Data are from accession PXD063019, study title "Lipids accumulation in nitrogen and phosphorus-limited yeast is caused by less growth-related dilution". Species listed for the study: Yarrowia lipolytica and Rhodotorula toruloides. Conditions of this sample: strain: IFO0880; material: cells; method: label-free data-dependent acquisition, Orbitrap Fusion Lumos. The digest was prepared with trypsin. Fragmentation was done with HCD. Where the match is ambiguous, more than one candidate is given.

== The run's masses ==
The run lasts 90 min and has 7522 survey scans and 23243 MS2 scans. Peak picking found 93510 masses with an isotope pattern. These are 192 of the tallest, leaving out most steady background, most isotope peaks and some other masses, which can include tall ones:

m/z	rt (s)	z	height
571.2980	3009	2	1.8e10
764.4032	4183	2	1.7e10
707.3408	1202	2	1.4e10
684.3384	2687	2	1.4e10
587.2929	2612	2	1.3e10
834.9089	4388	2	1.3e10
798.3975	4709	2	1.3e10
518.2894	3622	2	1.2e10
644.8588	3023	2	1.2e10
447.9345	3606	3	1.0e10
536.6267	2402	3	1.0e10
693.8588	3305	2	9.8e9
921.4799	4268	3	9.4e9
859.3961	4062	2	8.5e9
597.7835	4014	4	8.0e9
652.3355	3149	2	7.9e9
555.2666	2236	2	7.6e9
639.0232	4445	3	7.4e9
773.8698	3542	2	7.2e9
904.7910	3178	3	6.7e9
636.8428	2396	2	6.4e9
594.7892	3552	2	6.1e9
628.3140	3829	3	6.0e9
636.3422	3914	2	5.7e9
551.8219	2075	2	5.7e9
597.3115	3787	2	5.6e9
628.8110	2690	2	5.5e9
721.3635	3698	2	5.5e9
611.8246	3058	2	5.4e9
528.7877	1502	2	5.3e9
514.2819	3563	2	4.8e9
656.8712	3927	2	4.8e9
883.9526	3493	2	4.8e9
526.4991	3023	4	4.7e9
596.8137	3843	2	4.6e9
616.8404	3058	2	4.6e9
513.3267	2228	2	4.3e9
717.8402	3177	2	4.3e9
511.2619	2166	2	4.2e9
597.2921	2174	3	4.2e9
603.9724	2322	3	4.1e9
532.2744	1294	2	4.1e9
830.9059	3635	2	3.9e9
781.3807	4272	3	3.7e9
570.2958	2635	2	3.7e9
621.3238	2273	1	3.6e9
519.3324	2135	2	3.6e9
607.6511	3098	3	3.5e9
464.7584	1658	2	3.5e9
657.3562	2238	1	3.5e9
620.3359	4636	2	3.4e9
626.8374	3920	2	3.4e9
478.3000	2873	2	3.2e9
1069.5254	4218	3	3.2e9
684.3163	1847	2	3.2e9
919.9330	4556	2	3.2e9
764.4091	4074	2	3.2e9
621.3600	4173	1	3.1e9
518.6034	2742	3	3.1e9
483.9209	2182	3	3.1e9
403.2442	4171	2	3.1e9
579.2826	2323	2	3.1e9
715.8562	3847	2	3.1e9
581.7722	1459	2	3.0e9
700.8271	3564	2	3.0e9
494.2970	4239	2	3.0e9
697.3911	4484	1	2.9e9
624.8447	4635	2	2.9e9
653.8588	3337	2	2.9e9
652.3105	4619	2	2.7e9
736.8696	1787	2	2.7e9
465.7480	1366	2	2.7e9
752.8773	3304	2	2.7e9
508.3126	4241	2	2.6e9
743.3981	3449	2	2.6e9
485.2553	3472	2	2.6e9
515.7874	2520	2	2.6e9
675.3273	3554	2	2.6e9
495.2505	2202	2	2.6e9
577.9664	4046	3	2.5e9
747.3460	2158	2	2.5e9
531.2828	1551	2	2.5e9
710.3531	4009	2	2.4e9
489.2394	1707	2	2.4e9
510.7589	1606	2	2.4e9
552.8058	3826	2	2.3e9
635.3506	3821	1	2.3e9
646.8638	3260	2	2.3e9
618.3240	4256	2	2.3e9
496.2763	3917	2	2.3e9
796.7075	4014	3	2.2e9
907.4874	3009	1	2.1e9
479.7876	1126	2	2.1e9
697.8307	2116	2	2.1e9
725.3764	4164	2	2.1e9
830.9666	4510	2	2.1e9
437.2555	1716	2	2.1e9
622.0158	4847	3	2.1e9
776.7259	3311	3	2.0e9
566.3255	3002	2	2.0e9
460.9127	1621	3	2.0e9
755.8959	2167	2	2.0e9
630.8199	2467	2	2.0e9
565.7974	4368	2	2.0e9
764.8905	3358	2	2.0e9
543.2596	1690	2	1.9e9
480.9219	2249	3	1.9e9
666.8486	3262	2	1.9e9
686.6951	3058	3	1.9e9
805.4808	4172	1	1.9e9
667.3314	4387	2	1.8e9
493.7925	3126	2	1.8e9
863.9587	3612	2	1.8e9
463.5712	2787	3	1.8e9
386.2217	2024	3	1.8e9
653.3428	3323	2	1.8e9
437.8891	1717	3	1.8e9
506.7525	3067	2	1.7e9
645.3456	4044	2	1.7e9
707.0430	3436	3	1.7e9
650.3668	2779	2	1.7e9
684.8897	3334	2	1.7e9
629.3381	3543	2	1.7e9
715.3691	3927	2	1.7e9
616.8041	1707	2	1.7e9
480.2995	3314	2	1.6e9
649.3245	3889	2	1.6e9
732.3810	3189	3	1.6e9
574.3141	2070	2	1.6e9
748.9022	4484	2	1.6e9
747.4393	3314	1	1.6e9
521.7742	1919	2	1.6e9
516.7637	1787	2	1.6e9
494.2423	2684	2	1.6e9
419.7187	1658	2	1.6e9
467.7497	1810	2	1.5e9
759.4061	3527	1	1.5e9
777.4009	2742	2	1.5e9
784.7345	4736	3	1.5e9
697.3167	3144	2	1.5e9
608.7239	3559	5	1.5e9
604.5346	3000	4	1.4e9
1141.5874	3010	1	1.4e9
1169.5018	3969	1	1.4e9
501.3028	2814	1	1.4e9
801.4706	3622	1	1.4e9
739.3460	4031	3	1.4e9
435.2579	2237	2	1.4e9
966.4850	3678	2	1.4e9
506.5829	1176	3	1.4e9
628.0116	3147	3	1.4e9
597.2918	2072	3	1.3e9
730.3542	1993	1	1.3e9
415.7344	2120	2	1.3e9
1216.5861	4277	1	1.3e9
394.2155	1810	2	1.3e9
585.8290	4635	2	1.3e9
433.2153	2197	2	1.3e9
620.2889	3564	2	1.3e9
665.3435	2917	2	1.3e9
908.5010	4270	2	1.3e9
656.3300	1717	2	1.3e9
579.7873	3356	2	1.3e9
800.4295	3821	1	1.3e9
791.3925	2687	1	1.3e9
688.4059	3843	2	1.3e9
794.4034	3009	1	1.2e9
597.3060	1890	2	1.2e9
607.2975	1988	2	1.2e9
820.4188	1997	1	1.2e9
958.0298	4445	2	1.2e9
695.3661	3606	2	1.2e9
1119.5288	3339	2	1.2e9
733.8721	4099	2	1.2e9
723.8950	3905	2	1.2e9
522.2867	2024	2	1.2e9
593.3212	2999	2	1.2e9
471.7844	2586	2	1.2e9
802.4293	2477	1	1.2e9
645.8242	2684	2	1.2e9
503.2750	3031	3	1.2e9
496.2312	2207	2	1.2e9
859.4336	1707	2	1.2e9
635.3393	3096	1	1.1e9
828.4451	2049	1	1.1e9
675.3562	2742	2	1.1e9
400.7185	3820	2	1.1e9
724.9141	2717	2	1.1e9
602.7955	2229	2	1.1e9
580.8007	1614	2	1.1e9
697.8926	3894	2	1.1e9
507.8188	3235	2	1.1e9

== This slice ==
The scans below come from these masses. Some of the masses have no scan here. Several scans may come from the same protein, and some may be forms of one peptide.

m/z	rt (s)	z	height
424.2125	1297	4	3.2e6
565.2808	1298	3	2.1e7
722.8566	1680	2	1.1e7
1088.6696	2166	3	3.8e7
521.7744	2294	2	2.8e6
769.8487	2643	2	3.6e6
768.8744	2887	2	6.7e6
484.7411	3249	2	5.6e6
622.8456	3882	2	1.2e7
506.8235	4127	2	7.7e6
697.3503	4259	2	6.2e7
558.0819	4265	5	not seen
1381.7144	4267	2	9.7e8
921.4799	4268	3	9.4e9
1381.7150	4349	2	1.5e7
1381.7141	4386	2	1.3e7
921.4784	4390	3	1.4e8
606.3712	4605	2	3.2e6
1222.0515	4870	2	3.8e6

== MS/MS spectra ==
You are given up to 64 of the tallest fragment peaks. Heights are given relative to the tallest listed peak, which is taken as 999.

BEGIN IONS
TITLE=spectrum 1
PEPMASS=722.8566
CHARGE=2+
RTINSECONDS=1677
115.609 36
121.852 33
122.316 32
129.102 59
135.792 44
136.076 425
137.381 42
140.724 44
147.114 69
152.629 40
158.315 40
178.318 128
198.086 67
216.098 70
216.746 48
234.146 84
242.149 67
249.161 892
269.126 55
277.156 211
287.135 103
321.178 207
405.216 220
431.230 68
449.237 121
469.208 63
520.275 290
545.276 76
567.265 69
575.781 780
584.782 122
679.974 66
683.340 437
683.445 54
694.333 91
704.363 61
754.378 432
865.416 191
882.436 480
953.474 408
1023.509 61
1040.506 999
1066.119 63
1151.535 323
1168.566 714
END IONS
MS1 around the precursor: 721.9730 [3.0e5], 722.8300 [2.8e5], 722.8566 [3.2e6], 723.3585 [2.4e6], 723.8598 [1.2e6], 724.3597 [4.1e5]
Fragment annotation: 147.114 is y1; 234.146 is y2; 321.178 is y3; 449.237 is y4; 520.275 is y5; 683.340 is y6; 754.378 is y7; 882.436 is y8; 953.474 is y9; 1040.506 is y10; 1168.566 is y11; 584.782 is y11++; 277.156 is b2; 405.216 is b3; 129.102 is y1-H2O; 431.230 is y4-H2O; 865.416 is y8-NH3; 1151.535 is y11-NH3; 575.781 is y11-H2O++; 545.276 is b5-H2O; 249.161 is a2; 216.098 is internal QS; 242.149 is internal IQ; 269.126 is internal QSA-H2O; 287.135 is internal QSA; 136.076 is immonium Y
Sequences that fit:
1) YIQSAQAYAQSSK: 99%
Source protein: BY PROTMAP: gi|472586959|gb|EMS24458.1| vacuolar protein sorting protein DigA [Rhodosporidium toruloides NP11] gi|647394857|emb|CDR36091.1| RHTO0S01e14070g1_1 [Rhodosporidium toruloides] (FGENESH: predicted gene_9.141, A0A0K3CGV2)

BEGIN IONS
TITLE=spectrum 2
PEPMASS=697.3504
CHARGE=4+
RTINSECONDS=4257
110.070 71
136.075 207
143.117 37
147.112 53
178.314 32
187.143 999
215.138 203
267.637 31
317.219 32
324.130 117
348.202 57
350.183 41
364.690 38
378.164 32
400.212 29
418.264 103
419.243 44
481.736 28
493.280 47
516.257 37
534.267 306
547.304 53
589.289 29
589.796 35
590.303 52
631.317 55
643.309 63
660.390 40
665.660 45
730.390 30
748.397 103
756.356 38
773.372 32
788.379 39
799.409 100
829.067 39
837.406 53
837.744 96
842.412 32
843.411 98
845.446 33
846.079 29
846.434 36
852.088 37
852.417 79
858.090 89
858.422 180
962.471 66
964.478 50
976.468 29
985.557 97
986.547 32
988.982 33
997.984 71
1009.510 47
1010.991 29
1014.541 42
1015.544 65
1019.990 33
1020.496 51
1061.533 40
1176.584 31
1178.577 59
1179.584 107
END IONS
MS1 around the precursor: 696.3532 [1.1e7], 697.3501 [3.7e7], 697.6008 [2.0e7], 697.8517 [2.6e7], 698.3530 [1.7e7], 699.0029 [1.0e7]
Fragment annotation: 147.112 is y1; 317.219 is y3; 418.264 is y4; 547.304 is y5; 660.390 is y6; 985.557 is y9; 493.280 is y9++; 756.356 is y14++; 1019.990 is y19++; 858.090 is y24+++; 215.138 is b2; 748.397 is b7; 845.446 is b8; 1176.584 is b11; 962.471 is y18-H2O++; 1010.991 is y19-H2O++; 730.390 is b7-H2O; 187.143 is a2; 324.130 is internal HAD; 348.202 is internal PIH; 534.267 is internal PIHAD; 631.317 is internal PIHADP; 110.070 is immonium H; 136.075 is immonium Y; 858.422 is y24+++ 13C; 1020.496 is y19++ 13C
Sequences that fit:
1) TLPIHADPPAYVDQSTAPEVLETGIK plus an aluminium ion in place of three protons (+23.958 Da), site not determined: 40%
Source protein: ATP synthase subunit beta (RHTO0S_15e02234g, A0A061BL56), if the peptide is right

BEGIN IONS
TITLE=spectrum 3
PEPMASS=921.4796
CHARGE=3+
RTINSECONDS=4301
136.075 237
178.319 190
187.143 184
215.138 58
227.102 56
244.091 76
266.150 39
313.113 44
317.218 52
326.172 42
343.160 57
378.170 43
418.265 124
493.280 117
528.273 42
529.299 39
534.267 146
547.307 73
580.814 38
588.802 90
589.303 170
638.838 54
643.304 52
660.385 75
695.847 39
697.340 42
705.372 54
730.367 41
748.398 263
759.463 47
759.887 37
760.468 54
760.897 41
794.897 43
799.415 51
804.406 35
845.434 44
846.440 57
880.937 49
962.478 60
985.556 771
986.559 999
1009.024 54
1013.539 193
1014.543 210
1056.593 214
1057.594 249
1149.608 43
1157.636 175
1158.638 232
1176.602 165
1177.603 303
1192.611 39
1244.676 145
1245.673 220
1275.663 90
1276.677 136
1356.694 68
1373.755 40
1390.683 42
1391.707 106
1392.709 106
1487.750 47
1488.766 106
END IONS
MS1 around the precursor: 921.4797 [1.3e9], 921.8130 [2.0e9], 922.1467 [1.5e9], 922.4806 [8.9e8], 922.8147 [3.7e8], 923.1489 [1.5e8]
Fragment annotation: 317.218 is y3; 418.265 is y4; 547.307 is y5; 660.385 is y6; 759.463 is y7; 985.556 is y9; 493.280 is y9++; 1056.593 is y10; 1157.636 is y11; 1244.676 is y12; 1487.750 is y14; 215.138 is b2; 748.398 is b7; 1013.539 is b10; 1176.602 is b11; 588.802 is b11++; 1275.663 is b12; 1390.683 is b13; 695.847 is b13++; 759.887 is b14++; 529.299 is y5-H2O; 794.897 is b15-NH3++; 880.937 is b17-NH3++; 187.143 is a2; 227.102 is internal PE; 244.091 is internal DQ; 266.150 is internal PPA; 326.172 is internal PEV; 343.160 is internal VDQ; 534.267 is internal PIHAD; 643.304 is internal PPAYVD; 136.075 is immonium Y; 1014.543 is b10 13C; 1057.594 is y10 13C; 1158.638 is y11 13C; 1245.673 is y12 13C; 1276.677 is b12 13C
Sequences that fit:
1) TLPIHADPPAYVDQSTAPEVLETGIK: 99%
Source protein: ATP synthase subunit beta (RHTO0S_15e02234g, A0A061BL56)

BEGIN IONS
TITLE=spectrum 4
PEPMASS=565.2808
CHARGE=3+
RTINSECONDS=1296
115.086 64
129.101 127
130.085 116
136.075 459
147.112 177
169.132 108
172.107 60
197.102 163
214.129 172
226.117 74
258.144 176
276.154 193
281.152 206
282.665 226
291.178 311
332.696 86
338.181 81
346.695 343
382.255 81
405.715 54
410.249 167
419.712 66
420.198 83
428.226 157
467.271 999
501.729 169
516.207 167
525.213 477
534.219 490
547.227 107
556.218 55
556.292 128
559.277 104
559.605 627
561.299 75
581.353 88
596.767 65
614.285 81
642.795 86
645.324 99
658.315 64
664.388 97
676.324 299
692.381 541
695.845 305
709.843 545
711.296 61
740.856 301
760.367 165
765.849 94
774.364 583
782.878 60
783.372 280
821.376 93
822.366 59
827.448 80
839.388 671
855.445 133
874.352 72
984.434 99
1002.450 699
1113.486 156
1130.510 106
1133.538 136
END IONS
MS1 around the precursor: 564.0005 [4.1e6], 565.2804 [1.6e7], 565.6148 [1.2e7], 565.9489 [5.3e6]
Fragment annotation: 147.112 is y1; 276.154 is y2; 561.299 is y4; 281.152 is y4++; 676.324 is y5; 839.388 is y6; 420.198 is y6++; 1002.450 is y7; 501.729 is y7++; 1130.510 is y8; 614.285 is y9++; 642.795 is y10++; 740.856 is y12++; 214.129 is b2; 410.249 is b4; 467.271 is b5; 282.665 is b6++; 692.381 is b7; 346.695 is b7++; 855.445 is b8; 428.226 is b8++; 1133.538 is b10; 645.324 is b11++; 709.843 is b12++; 774.364 is b13++; 129.101 is y1-H2O; 130.085 is y1-NH3; 258.144 is y2-H2O; 658.315 is y5-H2O; 821.376 is y6-H2O; 822.366 is y6-NH3; 984.434 is y7-H2O; 1113.486 is y8-NH3; 197.102 is b2-NH3; 338.181 is b7-NH3++; 419.712 is b8-NH3++; 765.849 is b13-NH3++; 382.255 is a4; 664.388 is a7; 827.448 is a8; 559.277 is precursor-H2O+++; 559.605 is precursor-NH3+++; 226.117 is internal PQ; 136.075 is immonium Y
Sequences that fit:
1) GRPVGPQYYDREEK: 99%
Source protein: BY PROTMAP: gi|472584014|gb|EMS21630.1| aminocarboxymuconate-semialdehyde decarboxylase [Rhodosporidium toruloides NP11] gi|647400345|emb|CDR45740.1| RHTO0S11e03928g1_1 [Rhodosporidium toruloides] (FGENESH: predicted gene_3.151, A0A0K3C812)

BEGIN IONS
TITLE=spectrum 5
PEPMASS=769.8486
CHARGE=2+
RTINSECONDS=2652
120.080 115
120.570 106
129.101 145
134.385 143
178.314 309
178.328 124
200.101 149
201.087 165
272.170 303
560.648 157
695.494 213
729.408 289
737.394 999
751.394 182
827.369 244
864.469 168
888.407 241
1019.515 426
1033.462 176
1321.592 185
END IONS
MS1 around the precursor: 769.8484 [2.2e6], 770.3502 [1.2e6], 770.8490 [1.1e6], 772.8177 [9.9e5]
Fragment annotation: none
Sequences that fit: not identified

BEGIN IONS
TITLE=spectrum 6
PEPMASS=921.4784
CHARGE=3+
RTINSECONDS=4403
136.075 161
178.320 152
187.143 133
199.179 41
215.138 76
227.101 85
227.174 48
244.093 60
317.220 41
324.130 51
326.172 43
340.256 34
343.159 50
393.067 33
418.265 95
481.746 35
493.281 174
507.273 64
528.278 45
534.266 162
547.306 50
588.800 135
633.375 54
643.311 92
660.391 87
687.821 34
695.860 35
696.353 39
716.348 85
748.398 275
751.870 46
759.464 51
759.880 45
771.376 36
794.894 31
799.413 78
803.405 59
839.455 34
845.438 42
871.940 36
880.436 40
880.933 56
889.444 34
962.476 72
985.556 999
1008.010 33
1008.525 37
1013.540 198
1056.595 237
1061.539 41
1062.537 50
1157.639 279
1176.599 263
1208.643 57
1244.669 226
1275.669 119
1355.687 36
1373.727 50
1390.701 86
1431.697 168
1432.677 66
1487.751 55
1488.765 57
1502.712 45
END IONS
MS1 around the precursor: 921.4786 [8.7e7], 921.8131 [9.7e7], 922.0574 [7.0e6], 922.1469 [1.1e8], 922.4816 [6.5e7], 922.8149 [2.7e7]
The same precursor as scan 3, but 2 min later. Recurring here: scan 3's y6, y7, y9, y9++, y10, y11, y12 and y14.
Fragment annotation: 317.220 is y3; 418.265 is y4; 547.306 is y5; 660.391 is y6; 759.464 is y7; 985.556 is y9; 493.281 is y9++; 1056.595 is y10; 1157.639 is y11; 1244.669 is y12; 1487.751 is y14; 1008.010 is y19++; 215.138 is b2; 633.375 is b6; 748.398 is b7; 845.438 is b8; 1013.540 is b10; 507.273 is b10++; 1176.599 is b11; 588.800 is b11++; 1275.669 is b12; 1390.701 is b13; 695.860 is b13++; 759.880 is b14++; 803.405 is b15++; 889.444 is b17++; 1355.687 is y13-NH3; 794.894 is b15-NH3++; 880.436 is b17-H2O++; 880.933 is b17-NH3++; 187.143 is a2; 227.101 is internal PE; 244.093 is internal DQ; 324.130 is internal HAD; 326.172 is internal PEV; 343.159 is internal VDQ; 528.278 is internal PPAYV; 534.266 is internal PIHAD; 643.311 is internal PPAYVD; 136.075 is immonium Y; 1488.765 is y14 13C
Sequences that fit:
1) TLPIHADPPAYVDQSTAPEVLETGIK: 99%
Source protein: ATP synthase subunit beta (RHTO0S_15e02234g, A0A061BL56)

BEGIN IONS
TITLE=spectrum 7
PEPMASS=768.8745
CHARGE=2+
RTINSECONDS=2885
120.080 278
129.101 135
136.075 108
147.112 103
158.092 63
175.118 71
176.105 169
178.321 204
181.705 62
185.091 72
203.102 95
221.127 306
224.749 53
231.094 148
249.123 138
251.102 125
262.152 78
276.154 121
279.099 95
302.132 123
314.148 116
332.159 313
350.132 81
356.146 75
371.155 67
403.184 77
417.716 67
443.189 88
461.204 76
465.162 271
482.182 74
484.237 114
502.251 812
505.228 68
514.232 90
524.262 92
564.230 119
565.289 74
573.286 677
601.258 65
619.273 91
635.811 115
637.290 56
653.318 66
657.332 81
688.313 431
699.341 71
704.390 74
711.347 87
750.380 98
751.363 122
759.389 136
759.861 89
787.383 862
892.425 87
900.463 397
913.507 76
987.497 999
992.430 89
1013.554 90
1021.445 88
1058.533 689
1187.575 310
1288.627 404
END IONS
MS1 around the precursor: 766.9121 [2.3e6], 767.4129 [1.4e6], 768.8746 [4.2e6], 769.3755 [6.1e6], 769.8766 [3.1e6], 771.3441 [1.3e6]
Fragment annotation: 147.112 is y1; 276.154 is y2; 502.251 is y4; 573.286 is y5; 688.313 is y6; 787.383 is y7; 900.463 is y8; 987.497 is y9; 1058.533 is y10; 1187.575 is y11; 1288.627 is y12; 249.123 is b2; 129.101 is y1-H2O; 484.237 is y4-H2O; 635.811 is y12-H2O++; 332.159 is b3-H2O; 461.204 is b4-H2O; 619.273 is b6-H2O; 221.127 is a2; 759.861 is precursor-H2O++; 185.091 is internal TT-H2O; 203.102 is internal TT; 302.132 is internal TEA; 356.146 is internal PEE; 403.184 is internal TTEA; 120.080 is immonium F
Sequences that fit:
1) FTTEASIVDAPEEK: 99%
Source protein: BY PROTMAP: gi|472586386|gb|EMS23914.1| protein of chaperonin Cpn60 family [Rhodosporidium toruloides NP11] gi|647397526|emb|CDR40603.1| RHTO0S05e05380g1_1 [Rhodosporidium toruloides] (FGENESH: predicted gene_12.79, A0A0K3CM67)

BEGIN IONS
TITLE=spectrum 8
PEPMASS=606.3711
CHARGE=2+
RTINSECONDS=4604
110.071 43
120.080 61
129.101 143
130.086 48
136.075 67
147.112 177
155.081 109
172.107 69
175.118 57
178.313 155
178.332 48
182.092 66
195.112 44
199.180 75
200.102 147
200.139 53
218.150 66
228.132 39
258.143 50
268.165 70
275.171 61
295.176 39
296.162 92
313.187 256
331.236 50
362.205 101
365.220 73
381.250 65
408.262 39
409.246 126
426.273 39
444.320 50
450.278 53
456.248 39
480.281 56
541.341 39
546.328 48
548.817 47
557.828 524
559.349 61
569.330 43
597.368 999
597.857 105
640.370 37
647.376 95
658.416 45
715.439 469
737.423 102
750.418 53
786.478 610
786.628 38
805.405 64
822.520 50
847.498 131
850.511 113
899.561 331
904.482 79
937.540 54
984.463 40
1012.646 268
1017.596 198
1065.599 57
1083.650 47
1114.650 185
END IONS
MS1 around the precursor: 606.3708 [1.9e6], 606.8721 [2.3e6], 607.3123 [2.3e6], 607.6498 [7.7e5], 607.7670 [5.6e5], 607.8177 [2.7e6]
Fragment annotation: 147.112 is y1; 218.150 is y2; 331.236 is y3; 444.320 is y4; 559.349 is y5; 658.416 is y6; 715.439 is y7; 786.478 is y8; 899.561 is y9; 450.278 is y9++; 1012.646 is y10; 200.102 is b2; 313.187 is b3; 426.273 is b4; 129.101 is y1-H2O; 130.086 is y1-NH3; 200.139 is y2-H2O; 541.341 is y5-H2O; 182.092 is b2-H2O; 295.176 is b3-H2O; 296.162 is b3-NH3; 408.262 is b4-H2O; 409.246 is b4-NH3; 480.281 is b5-NH3; 750.418 is b8-H2O; 172.107 is a2; 597.368 is precursor-H2O++; 597.857 is precursor-NH3++
Sequences that fit:
1) QALLAGVDILAK: 99%
Source protein: BY PROTMAP: gi|472586386|gb|EMS23914.1| protein of chaperonin Cpn60 family [Rhodosporidium toruloides NP11] gi|647397526|emb|CDR40603.1| RHTO0S05e05380g1_1 [Rhodosporidium toruloides] (FGENESH: predicted gene_12.79, A0A0K3CM67)

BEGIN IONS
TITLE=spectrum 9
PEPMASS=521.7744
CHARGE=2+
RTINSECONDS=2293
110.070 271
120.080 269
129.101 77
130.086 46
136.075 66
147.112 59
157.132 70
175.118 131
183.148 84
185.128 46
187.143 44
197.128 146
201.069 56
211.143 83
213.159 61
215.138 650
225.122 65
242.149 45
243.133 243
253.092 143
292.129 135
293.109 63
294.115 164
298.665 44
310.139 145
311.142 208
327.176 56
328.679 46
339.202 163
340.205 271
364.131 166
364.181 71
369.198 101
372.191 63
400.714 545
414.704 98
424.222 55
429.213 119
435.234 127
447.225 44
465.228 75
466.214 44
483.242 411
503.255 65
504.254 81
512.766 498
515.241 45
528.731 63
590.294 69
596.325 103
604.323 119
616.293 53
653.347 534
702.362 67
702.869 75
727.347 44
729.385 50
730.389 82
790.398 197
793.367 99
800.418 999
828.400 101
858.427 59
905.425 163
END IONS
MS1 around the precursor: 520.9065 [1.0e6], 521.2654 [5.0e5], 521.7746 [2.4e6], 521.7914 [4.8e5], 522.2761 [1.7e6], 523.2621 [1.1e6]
Fragment annotation: 175.118 is y1; 369.198 is y3; 483.242 is y4; 596.325 is y5; 298.665 is y5++; 653.347 is y6; 327.176 is y6++; 800.418 is y7; 400.714 is y7++; 243.133 is b2; 447.225 is b4; 465.228 is y4-H2O; 466.214 is y4-NH3; 225.122 is b2-H2O; 372.191 is b3-H2O; 429.213 is b4-H2O; 215.138 is a2; 512.766 is precursor-H2O++; 110.070 is immonium H; 120.080 is immonium F
Sequences that fit:
1) EIFGINGHR: 95%
Source protein: Uncharacterized protein (AAT19DRAFT_10948, A0A2S9ZYJ2)

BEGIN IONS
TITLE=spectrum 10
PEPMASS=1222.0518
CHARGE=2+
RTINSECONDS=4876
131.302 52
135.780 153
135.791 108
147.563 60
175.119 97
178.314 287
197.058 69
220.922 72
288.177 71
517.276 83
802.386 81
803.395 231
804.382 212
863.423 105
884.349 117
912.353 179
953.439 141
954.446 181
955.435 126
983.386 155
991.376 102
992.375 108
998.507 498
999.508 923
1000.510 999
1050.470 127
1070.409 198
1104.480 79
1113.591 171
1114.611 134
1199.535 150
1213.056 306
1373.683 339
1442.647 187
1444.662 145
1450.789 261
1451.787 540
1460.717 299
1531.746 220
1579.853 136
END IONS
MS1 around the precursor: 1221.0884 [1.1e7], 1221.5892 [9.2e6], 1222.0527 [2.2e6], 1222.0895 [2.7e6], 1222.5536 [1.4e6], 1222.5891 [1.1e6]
Fragment annotation: 175.119 is y1; 517.276 is y5; 1050.470 is y9; 1373.683 is y12; 1460.717 is y13; 1531.746 is y14; 863.423 is y16++; 912.353 is b8; 983.386 is b9; 1070.409 is b10; 884.349 is a8; 1213.056 is precursor-H2O++
Sequences that fit:
1) C(nem)SSSLDGHASPILC(nem)ASFSPTGR: 90%
Source protein: WD40-repeat-containing domain protein (AAT19DRAFT_10239, A0A2T0A070)

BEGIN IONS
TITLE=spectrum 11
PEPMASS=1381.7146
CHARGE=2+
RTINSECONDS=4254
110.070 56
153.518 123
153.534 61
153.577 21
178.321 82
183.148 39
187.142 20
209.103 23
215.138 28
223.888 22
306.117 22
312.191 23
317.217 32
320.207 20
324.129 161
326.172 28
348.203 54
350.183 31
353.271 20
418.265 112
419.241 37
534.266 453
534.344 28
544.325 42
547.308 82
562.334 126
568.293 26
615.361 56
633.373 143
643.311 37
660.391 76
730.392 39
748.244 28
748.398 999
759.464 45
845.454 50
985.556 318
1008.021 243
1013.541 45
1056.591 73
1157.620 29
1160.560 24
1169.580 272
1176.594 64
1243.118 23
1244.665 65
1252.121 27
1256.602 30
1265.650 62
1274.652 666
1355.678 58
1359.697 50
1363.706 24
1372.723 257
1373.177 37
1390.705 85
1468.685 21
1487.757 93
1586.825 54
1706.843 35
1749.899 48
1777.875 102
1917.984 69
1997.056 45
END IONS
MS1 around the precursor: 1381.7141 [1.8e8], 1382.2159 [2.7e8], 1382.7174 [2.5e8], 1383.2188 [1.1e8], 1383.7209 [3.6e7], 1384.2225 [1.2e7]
The same neutral mass as scan 6, in a different charge state, but 2 min earlier. The peaks in common include that scan's y5, y6, y7, y9, y10, y12, y14 and y19++.
Fragment annotation: 317.217 is y3; 418.265 is y4; 547.308 is y5; 660.391 is y6; 759.464 is y7; 985.556 is y9; 1056.591 is y10; 1244.665 is y12; 1372.723 is y13; 1487.757 is y14; 1586.825 is y15; 1749.899 is y16; 1917.984 is y18; 1008.021 is y19++; 1169.580 is y22++; 1274.652 is y24++; 215.138 is b2; 312.191 is b3; 562.334 is b5; 633.373 is b6; 748.398 is b7; 845.454 is b8; 1013.541 is b10; 1176.594 is b11; 1390.705 is b13; 1706.843 is b16; 1777.875 is b17; 1252.121 is b24++; 1160.560 is y22-H2O++; 1265.650 is y24-H2O++; 544.325 is b5-H2O; 615.361 is b6-H2O; 730.392 is b7-H2O; 1243.118 is b24-H2O++; 187.142 is a2; 209.103 is internal HA; 324.129 is internal HAD; 326.172 is internal PEV; 348.203 is internal PIH; 419.241 is internal PIHA; 534.266 is internal PIHAD; 643.311 is internal PPAYVD; 110.070 is immonium H
Sequences that fit:
1) TLPIHADPPAYVDQSTAPEVLETGIK: 99%
Source protein: ATP synthase subunit beta (RHTO0S_15e02234g, A0A061BL56)

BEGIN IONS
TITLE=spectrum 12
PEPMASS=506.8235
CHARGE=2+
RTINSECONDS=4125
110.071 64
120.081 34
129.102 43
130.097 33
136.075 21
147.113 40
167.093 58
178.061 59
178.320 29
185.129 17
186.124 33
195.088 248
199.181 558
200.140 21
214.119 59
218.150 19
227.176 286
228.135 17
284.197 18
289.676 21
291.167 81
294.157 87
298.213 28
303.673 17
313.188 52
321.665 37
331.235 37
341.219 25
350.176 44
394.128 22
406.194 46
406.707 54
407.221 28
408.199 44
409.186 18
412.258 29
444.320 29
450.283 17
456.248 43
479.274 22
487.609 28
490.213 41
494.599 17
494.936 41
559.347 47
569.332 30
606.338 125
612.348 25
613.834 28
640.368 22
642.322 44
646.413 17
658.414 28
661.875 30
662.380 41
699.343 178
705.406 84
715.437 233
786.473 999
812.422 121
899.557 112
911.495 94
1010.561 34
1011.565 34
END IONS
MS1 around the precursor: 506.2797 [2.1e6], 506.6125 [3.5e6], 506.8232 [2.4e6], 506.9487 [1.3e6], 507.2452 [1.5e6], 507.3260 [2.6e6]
Compared with scan 8, the neutral mass is about 199.10 Da lighter. Shared peaks include scan 8's y3, y4, y5, y6, y7, y8, y9 and y9++. Moved by the same mass: scan 8's b4 to 227.176 (b2 here).
Fragment annotation: 147.113 is y1; 218.150 is y2; 331.235 is y3; 444.320 is y4; 559.347 is y5; 658.414 is y6; 715.437 is y7; 786.473 is y8; 899.557 is y9; 450.283 is y9++; 227.176 is b2; 298.213 is b3; 569.332 is b6; 129.102 is y1-H2O; 200.140 is y2-H2O; 199.181 is a2; 185.129 is internal LA; 228.135 is internal AGV; 341.219 is internal LAGV
Sequences that fit:
1) LLAGVDILAK: 99%
Source protein: BY PROTMAP: gi|472586386|gb|EMS23914.1| protein of chaperonin Cpn60 family [Rhodosporidium toruloides NP11] gi|647397526|emb|CDR40603.1| RHTO0S05e05380g1_1 [Rhodosporidium toruloides] (FGENESH: predicted gene_12.79, A0A0K3CM67)

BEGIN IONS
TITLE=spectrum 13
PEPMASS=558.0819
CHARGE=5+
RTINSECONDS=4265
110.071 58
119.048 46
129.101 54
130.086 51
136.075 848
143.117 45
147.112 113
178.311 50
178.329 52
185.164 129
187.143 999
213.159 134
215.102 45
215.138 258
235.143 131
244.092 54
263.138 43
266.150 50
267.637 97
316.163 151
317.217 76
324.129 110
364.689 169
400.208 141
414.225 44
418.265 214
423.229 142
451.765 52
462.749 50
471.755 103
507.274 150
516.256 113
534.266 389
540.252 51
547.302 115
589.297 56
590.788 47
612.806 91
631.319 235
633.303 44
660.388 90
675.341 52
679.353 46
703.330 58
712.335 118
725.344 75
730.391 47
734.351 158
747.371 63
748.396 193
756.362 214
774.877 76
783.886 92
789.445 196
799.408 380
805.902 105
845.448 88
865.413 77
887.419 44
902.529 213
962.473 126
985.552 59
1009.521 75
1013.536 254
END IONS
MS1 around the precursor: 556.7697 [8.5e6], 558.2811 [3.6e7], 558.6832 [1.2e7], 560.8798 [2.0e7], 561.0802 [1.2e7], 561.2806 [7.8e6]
Compared with scan 3, this peptide measures about 23.96 Da heavier. Shared peaks include that scan's b2, b7, b10, y3, y4, y5 and y6. Shifted by that mass: that scan's y9 to 1009.521.
Fragment annotation: 147.112 is y1; 317.217 is y3; 418.265 is y4; 547.302 is y5; 660.388 is y6; 1009.521 is y9; 756.362 is y14++; 805.902 is y15++; 887.419 is y16++; 215.138 is b2; 748.396 is b7; 845.448 is b8; 423.229 is b8++; 471.755 is b9++; 1013.536 is b10; 507.274 is b10++; 129.101 is y1-H2O; 130.086 is y1-NH3; 962.473 is y18-H2O++; 730.391 is b7-H2O; 414.225 is b8-H2O++; 462.749 is b9-H2O++; 187.143 is a2; 185.164 is internal VL-CO; 213.159 is internal VL; 215.102 is internal VD; 235.143 is internal YV-CO; 244.092 is internal DQ; 263.138 is internal YV; 266.150 is internal PPA; 324.129 is internal HAD; 534.266 is internal PIHAD; 631.319 is internal PIHADP; 110.071 is immonium H; 136.075 is immonium Y
Sequences that fit:
1) TLPIHADPPAYVDQSTAPEVLETGIK with an aluminium ion in place of three protons (+23.958 Da); the site is not settled: 90%
Source protein: ATP synthase subunit beta (RHTO0S_15e02234g, A0A061BL56)

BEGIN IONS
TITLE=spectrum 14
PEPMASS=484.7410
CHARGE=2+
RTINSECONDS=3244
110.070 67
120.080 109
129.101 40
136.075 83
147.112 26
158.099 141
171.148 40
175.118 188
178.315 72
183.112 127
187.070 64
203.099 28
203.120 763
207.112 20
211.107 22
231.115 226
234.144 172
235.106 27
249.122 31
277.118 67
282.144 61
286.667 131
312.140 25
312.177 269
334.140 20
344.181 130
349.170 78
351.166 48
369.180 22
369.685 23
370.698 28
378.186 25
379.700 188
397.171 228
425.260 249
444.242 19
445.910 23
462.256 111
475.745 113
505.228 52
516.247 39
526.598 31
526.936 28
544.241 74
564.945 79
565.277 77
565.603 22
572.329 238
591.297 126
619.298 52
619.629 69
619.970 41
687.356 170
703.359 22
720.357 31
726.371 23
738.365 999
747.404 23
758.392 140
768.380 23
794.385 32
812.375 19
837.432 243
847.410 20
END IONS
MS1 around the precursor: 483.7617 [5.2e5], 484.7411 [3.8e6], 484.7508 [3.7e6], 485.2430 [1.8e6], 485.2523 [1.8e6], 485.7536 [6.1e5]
Fragment annotation: 147.112 is y1; 234.144 is y2; 349.170 is y3; 462.256 is y4; 591.297 is y5; 738.365 is y6; 369.685 is y6++; 837.432 is y7; 231.115 is b2; 378.186 is b3; 129.101 is y1-H2O; 444.242 is y4-H2O; 720.357 is y6-H2O; 203.120 is a2; 249.122 is internal FE-CO; 277.118 is internal FE; 505.228 is internal FELD; 120.080 is immonium F
Sequences that fit:
1) MVFELDSK: 99%
Source protein: Mediator of RNA polymerase II transcription subunit 17 (FGENESH: predicted gene_8.276, A0A0K3CJ87)

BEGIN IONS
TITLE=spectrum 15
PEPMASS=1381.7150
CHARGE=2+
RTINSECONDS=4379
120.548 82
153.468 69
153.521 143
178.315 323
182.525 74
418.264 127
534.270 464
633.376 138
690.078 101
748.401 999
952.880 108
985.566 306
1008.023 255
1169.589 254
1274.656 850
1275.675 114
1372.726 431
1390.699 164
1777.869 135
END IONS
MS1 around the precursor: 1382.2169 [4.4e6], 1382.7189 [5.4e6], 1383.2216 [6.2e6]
The same precursor as scan 11, but 2 min later. Shared peaks include that scan's b13, b17, y4, y9, y13, y19++, y22++ and y24++.
Fragment annotation: 418.264 is y4; 985.566 is y9; 1372.726 is y13; 1008.023 is y19++; 1169.589 is y22++; 1274.656 is y24++; 633.376 is b6; 748.401 is b7; 1275.675 is b12; 1390.699 is b13; 1777.869 is b17; 534.270 is internal PIHAD
Sequences that fit:
1) TLPIHADPPAYVDQSTAPEVLETGIK: 90%
Source protein: ATP synthase subunit beta (RHTO0S_15e02234g, A0A061BL56)

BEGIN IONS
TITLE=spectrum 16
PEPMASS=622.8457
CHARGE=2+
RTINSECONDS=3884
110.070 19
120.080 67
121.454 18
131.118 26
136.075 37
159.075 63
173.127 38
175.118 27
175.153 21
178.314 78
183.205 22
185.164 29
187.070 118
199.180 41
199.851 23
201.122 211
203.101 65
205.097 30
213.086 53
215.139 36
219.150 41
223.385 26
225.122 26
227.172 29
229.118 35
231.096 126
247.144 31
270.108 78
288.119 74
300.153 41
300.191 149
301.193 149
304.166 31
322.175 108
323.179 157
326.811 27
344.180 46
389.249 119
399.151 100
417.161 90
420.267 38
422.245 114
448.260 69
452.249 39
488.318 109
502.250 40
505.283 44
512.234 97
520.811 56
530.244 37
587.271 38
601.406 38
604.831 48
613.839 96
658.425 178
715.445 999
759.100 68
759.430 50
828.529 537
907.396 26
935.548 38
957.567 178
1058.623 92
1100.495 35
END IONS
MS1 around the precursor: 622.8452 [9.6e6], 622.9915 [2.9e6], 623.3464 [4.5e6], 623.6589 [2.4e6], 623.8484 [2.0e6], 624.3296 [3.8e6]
Fragment annotation: 175.118 is y1; 389.249 is y3; 488.318 is y4; 601.406 is y5; 658.425 is y6; 715.445 is y7; 828.529 is y8; 957.567 is y9; 1058.623 is y10; 187.070 is b2; 288.119 is b3; 417.161 is b4; 530.244 is b5; 587.271 is b6; 520.811 is y10-H2O++; 270.108 is b3-H2O; 399.151 is b4-H2O; 512.234 is b5-H2O; 159.075 is a2; 502.250 is a5; 613.839 is precursor-H2O++; 173.127 is internal VT-CO; 201.122 is internal VT; 203.101 is internal ET-CO; 213.086 is internal ET-H2O; 215.139 is internal TL; 231.096 is internal ET; 300.153 is internal ELG; 344.180 is internal TEL
Sequences that fit:
1) GETELGGLVTLR: 99%
Source protein: Mediator of RNA polymerase II transcription subunit 17 (FGENESH: predicted gene_8.276, A0A0K3CJ87)

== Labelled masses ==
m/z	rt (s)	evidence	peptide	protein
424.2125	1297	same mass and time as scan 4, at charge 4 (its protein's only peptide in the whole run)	GRPVGPQYYDREEK	BY PROTMAP: gi|472584014|gb|EMS21630.1| aminocarboxymuconate-semialdehyde decarboxylase [Rhodosporidium toruloides NP11] gi|647400345|emb|CDR45740.1| RHTO0S11e03928g1_1 [Rhodosporidium toruloides] (A0A0K3C812) (rests on one peptide)
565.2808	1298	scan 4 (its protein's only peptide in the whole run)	GRPVGPQYYDREEK	BY PROTMAP: gi|472584014|gb|EMS21630.1| aminocarboxymuconate-semialdehyde decarboxylase [Rhodosporidium toruloides NP11] gi|647400345|emb|CDR45740.1| RHTO0S11e03928g1_1 [Rhodosporidium toruloides] (A0A0K3C812) (rests on one peptide)
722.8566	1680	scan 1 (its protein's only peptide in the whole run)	YIQSAQAYAQSSK	BY PROTMAP: gi|472586959|gb|EMS24458.1| vacuolar protein sorting protein DigA [Rhodosporidium toruloides NP11] gi|647394857|emb|CDR36091.1| RHTO0S01e14070g1_1 [Rhodosporidium toruloides] (A0A0K3CGV2) (rests on one peptide)
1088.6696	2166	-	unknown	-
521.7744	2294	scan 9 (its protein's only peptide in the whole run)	EIFGINGHR	Uncharacterized protein (A0A2S9ZYJ2) (rests on one peptide)
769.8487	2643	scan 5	unknown	-
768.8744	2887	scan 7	FTTEASIVDAPEEK	BY PROTMAP: gi|472586386|gb|EMS23914.1| protein of chaperonin Cpn60 family [Rhodosporidium toruloides NP11] gi|647397526|emb|CDR40603.1| RHTO0S05e05380g1_1 [Rhodosporidium toruloides] (A0A0K3CM67)
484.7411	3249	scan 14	MVFELDSK	Mediator of RNA polymerase II transcription subunit 17 (A0A0K3CJ87)
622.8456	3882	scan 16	GETELGGLVTLR	Mediator of RNA polymerase II transcription subunit 17 (A0A0K3CJ87)
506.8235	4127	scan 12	LLAGVDILAK	BY PROTMAP: gi|472586386|gb|EMS23914.1| protein of chaperonin Cpn60 family [Rhodosporidium toruloides NP11] gi|647397526|emb|CDR40603.1| RHTO0S05e05380g1_1 [Rhodosporidium toruloides] (A0A0K3CM67)
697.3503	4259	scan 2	TLPIHADPPAYVDQSTAPEVLETGIK + an aluminium ion in place of three protons (+23.958 Da) (site open) (only a guess)	ATP synthase subunit beta (A0A061BL56), if the peptide is right
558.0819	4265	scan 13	TLPIHADPPAYVDQSTAPEVLETGIK with an aluminium ion in place of three protons (+23.958 Da) (unlocalised)	ATP synthase subunit beta (A0A061BL56)
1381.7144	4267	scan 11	TLPIHADPPAYVDQSTAPEVLETGIK	ATP synthase subunit beta (A0A061BL56)
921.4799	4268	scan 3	TLPIHADPPAYVDQSTAPEVLETGIK	ATP synthase subunit beta (A0A061BL56)
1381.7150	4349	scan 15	TLPIHADPPAYVDQSTAPEVLETGIK	ATP synthase subunit beta (A0A061BL56)
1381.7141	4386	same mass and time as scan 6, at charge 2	TLPIHADPPAYVDQSTAPEVLETGIK	ATP synthase subunit beta (A0A061BL56)
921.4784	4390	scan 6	TLPIHADPPAYVDQSTAPEVLETGIK	ATP synthase subunit beta (A0A061BL56)
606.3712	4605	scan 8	QALLAGVDILAK	BY PROTMAP: gi|472586386|gb|EMS23914.1| protein of chaperonin Cpn60 family [Rhodosporidium toruloides NP11] gi|647397526|emb|CDR40603.1| RHTO0S05e05380g1_1 [Rhodosporidium toruloides] (A0A0K3CM67)
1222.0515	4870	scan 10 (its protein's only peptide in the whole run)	C(nem)SSSLDGHASPILC(nem)ASFSPTGR	WD40-repeat-containing domain protein (A0A2T0A070) (rests on one peptide)

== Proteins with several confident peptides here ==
- Scans 7, 8 and 12: 3 peptides of BY PROTMAP: gi|472586386|gb|EMS23914.1| protein of chaperonin Cpn60 family [Rhodosporidium toruloides NP11] gi|647397526|emb|CDR40603.1| RHTO0S05e05380g1_1 [Rhodosporidium toruloides] (FGENESH: predicted gene_12.79, A0A0K3CM67). These scans cover residues 37-48 and 543-556 of its 575 residues.
- Scans 14 and 16: 2 peptides of Mediator of RNA polymerase II transcription subunit 17 (FGENESH: predicted gene_8.276, A0A0K3CJ87). These scans cover residues 347-354 and 527-538 of its 624 residues.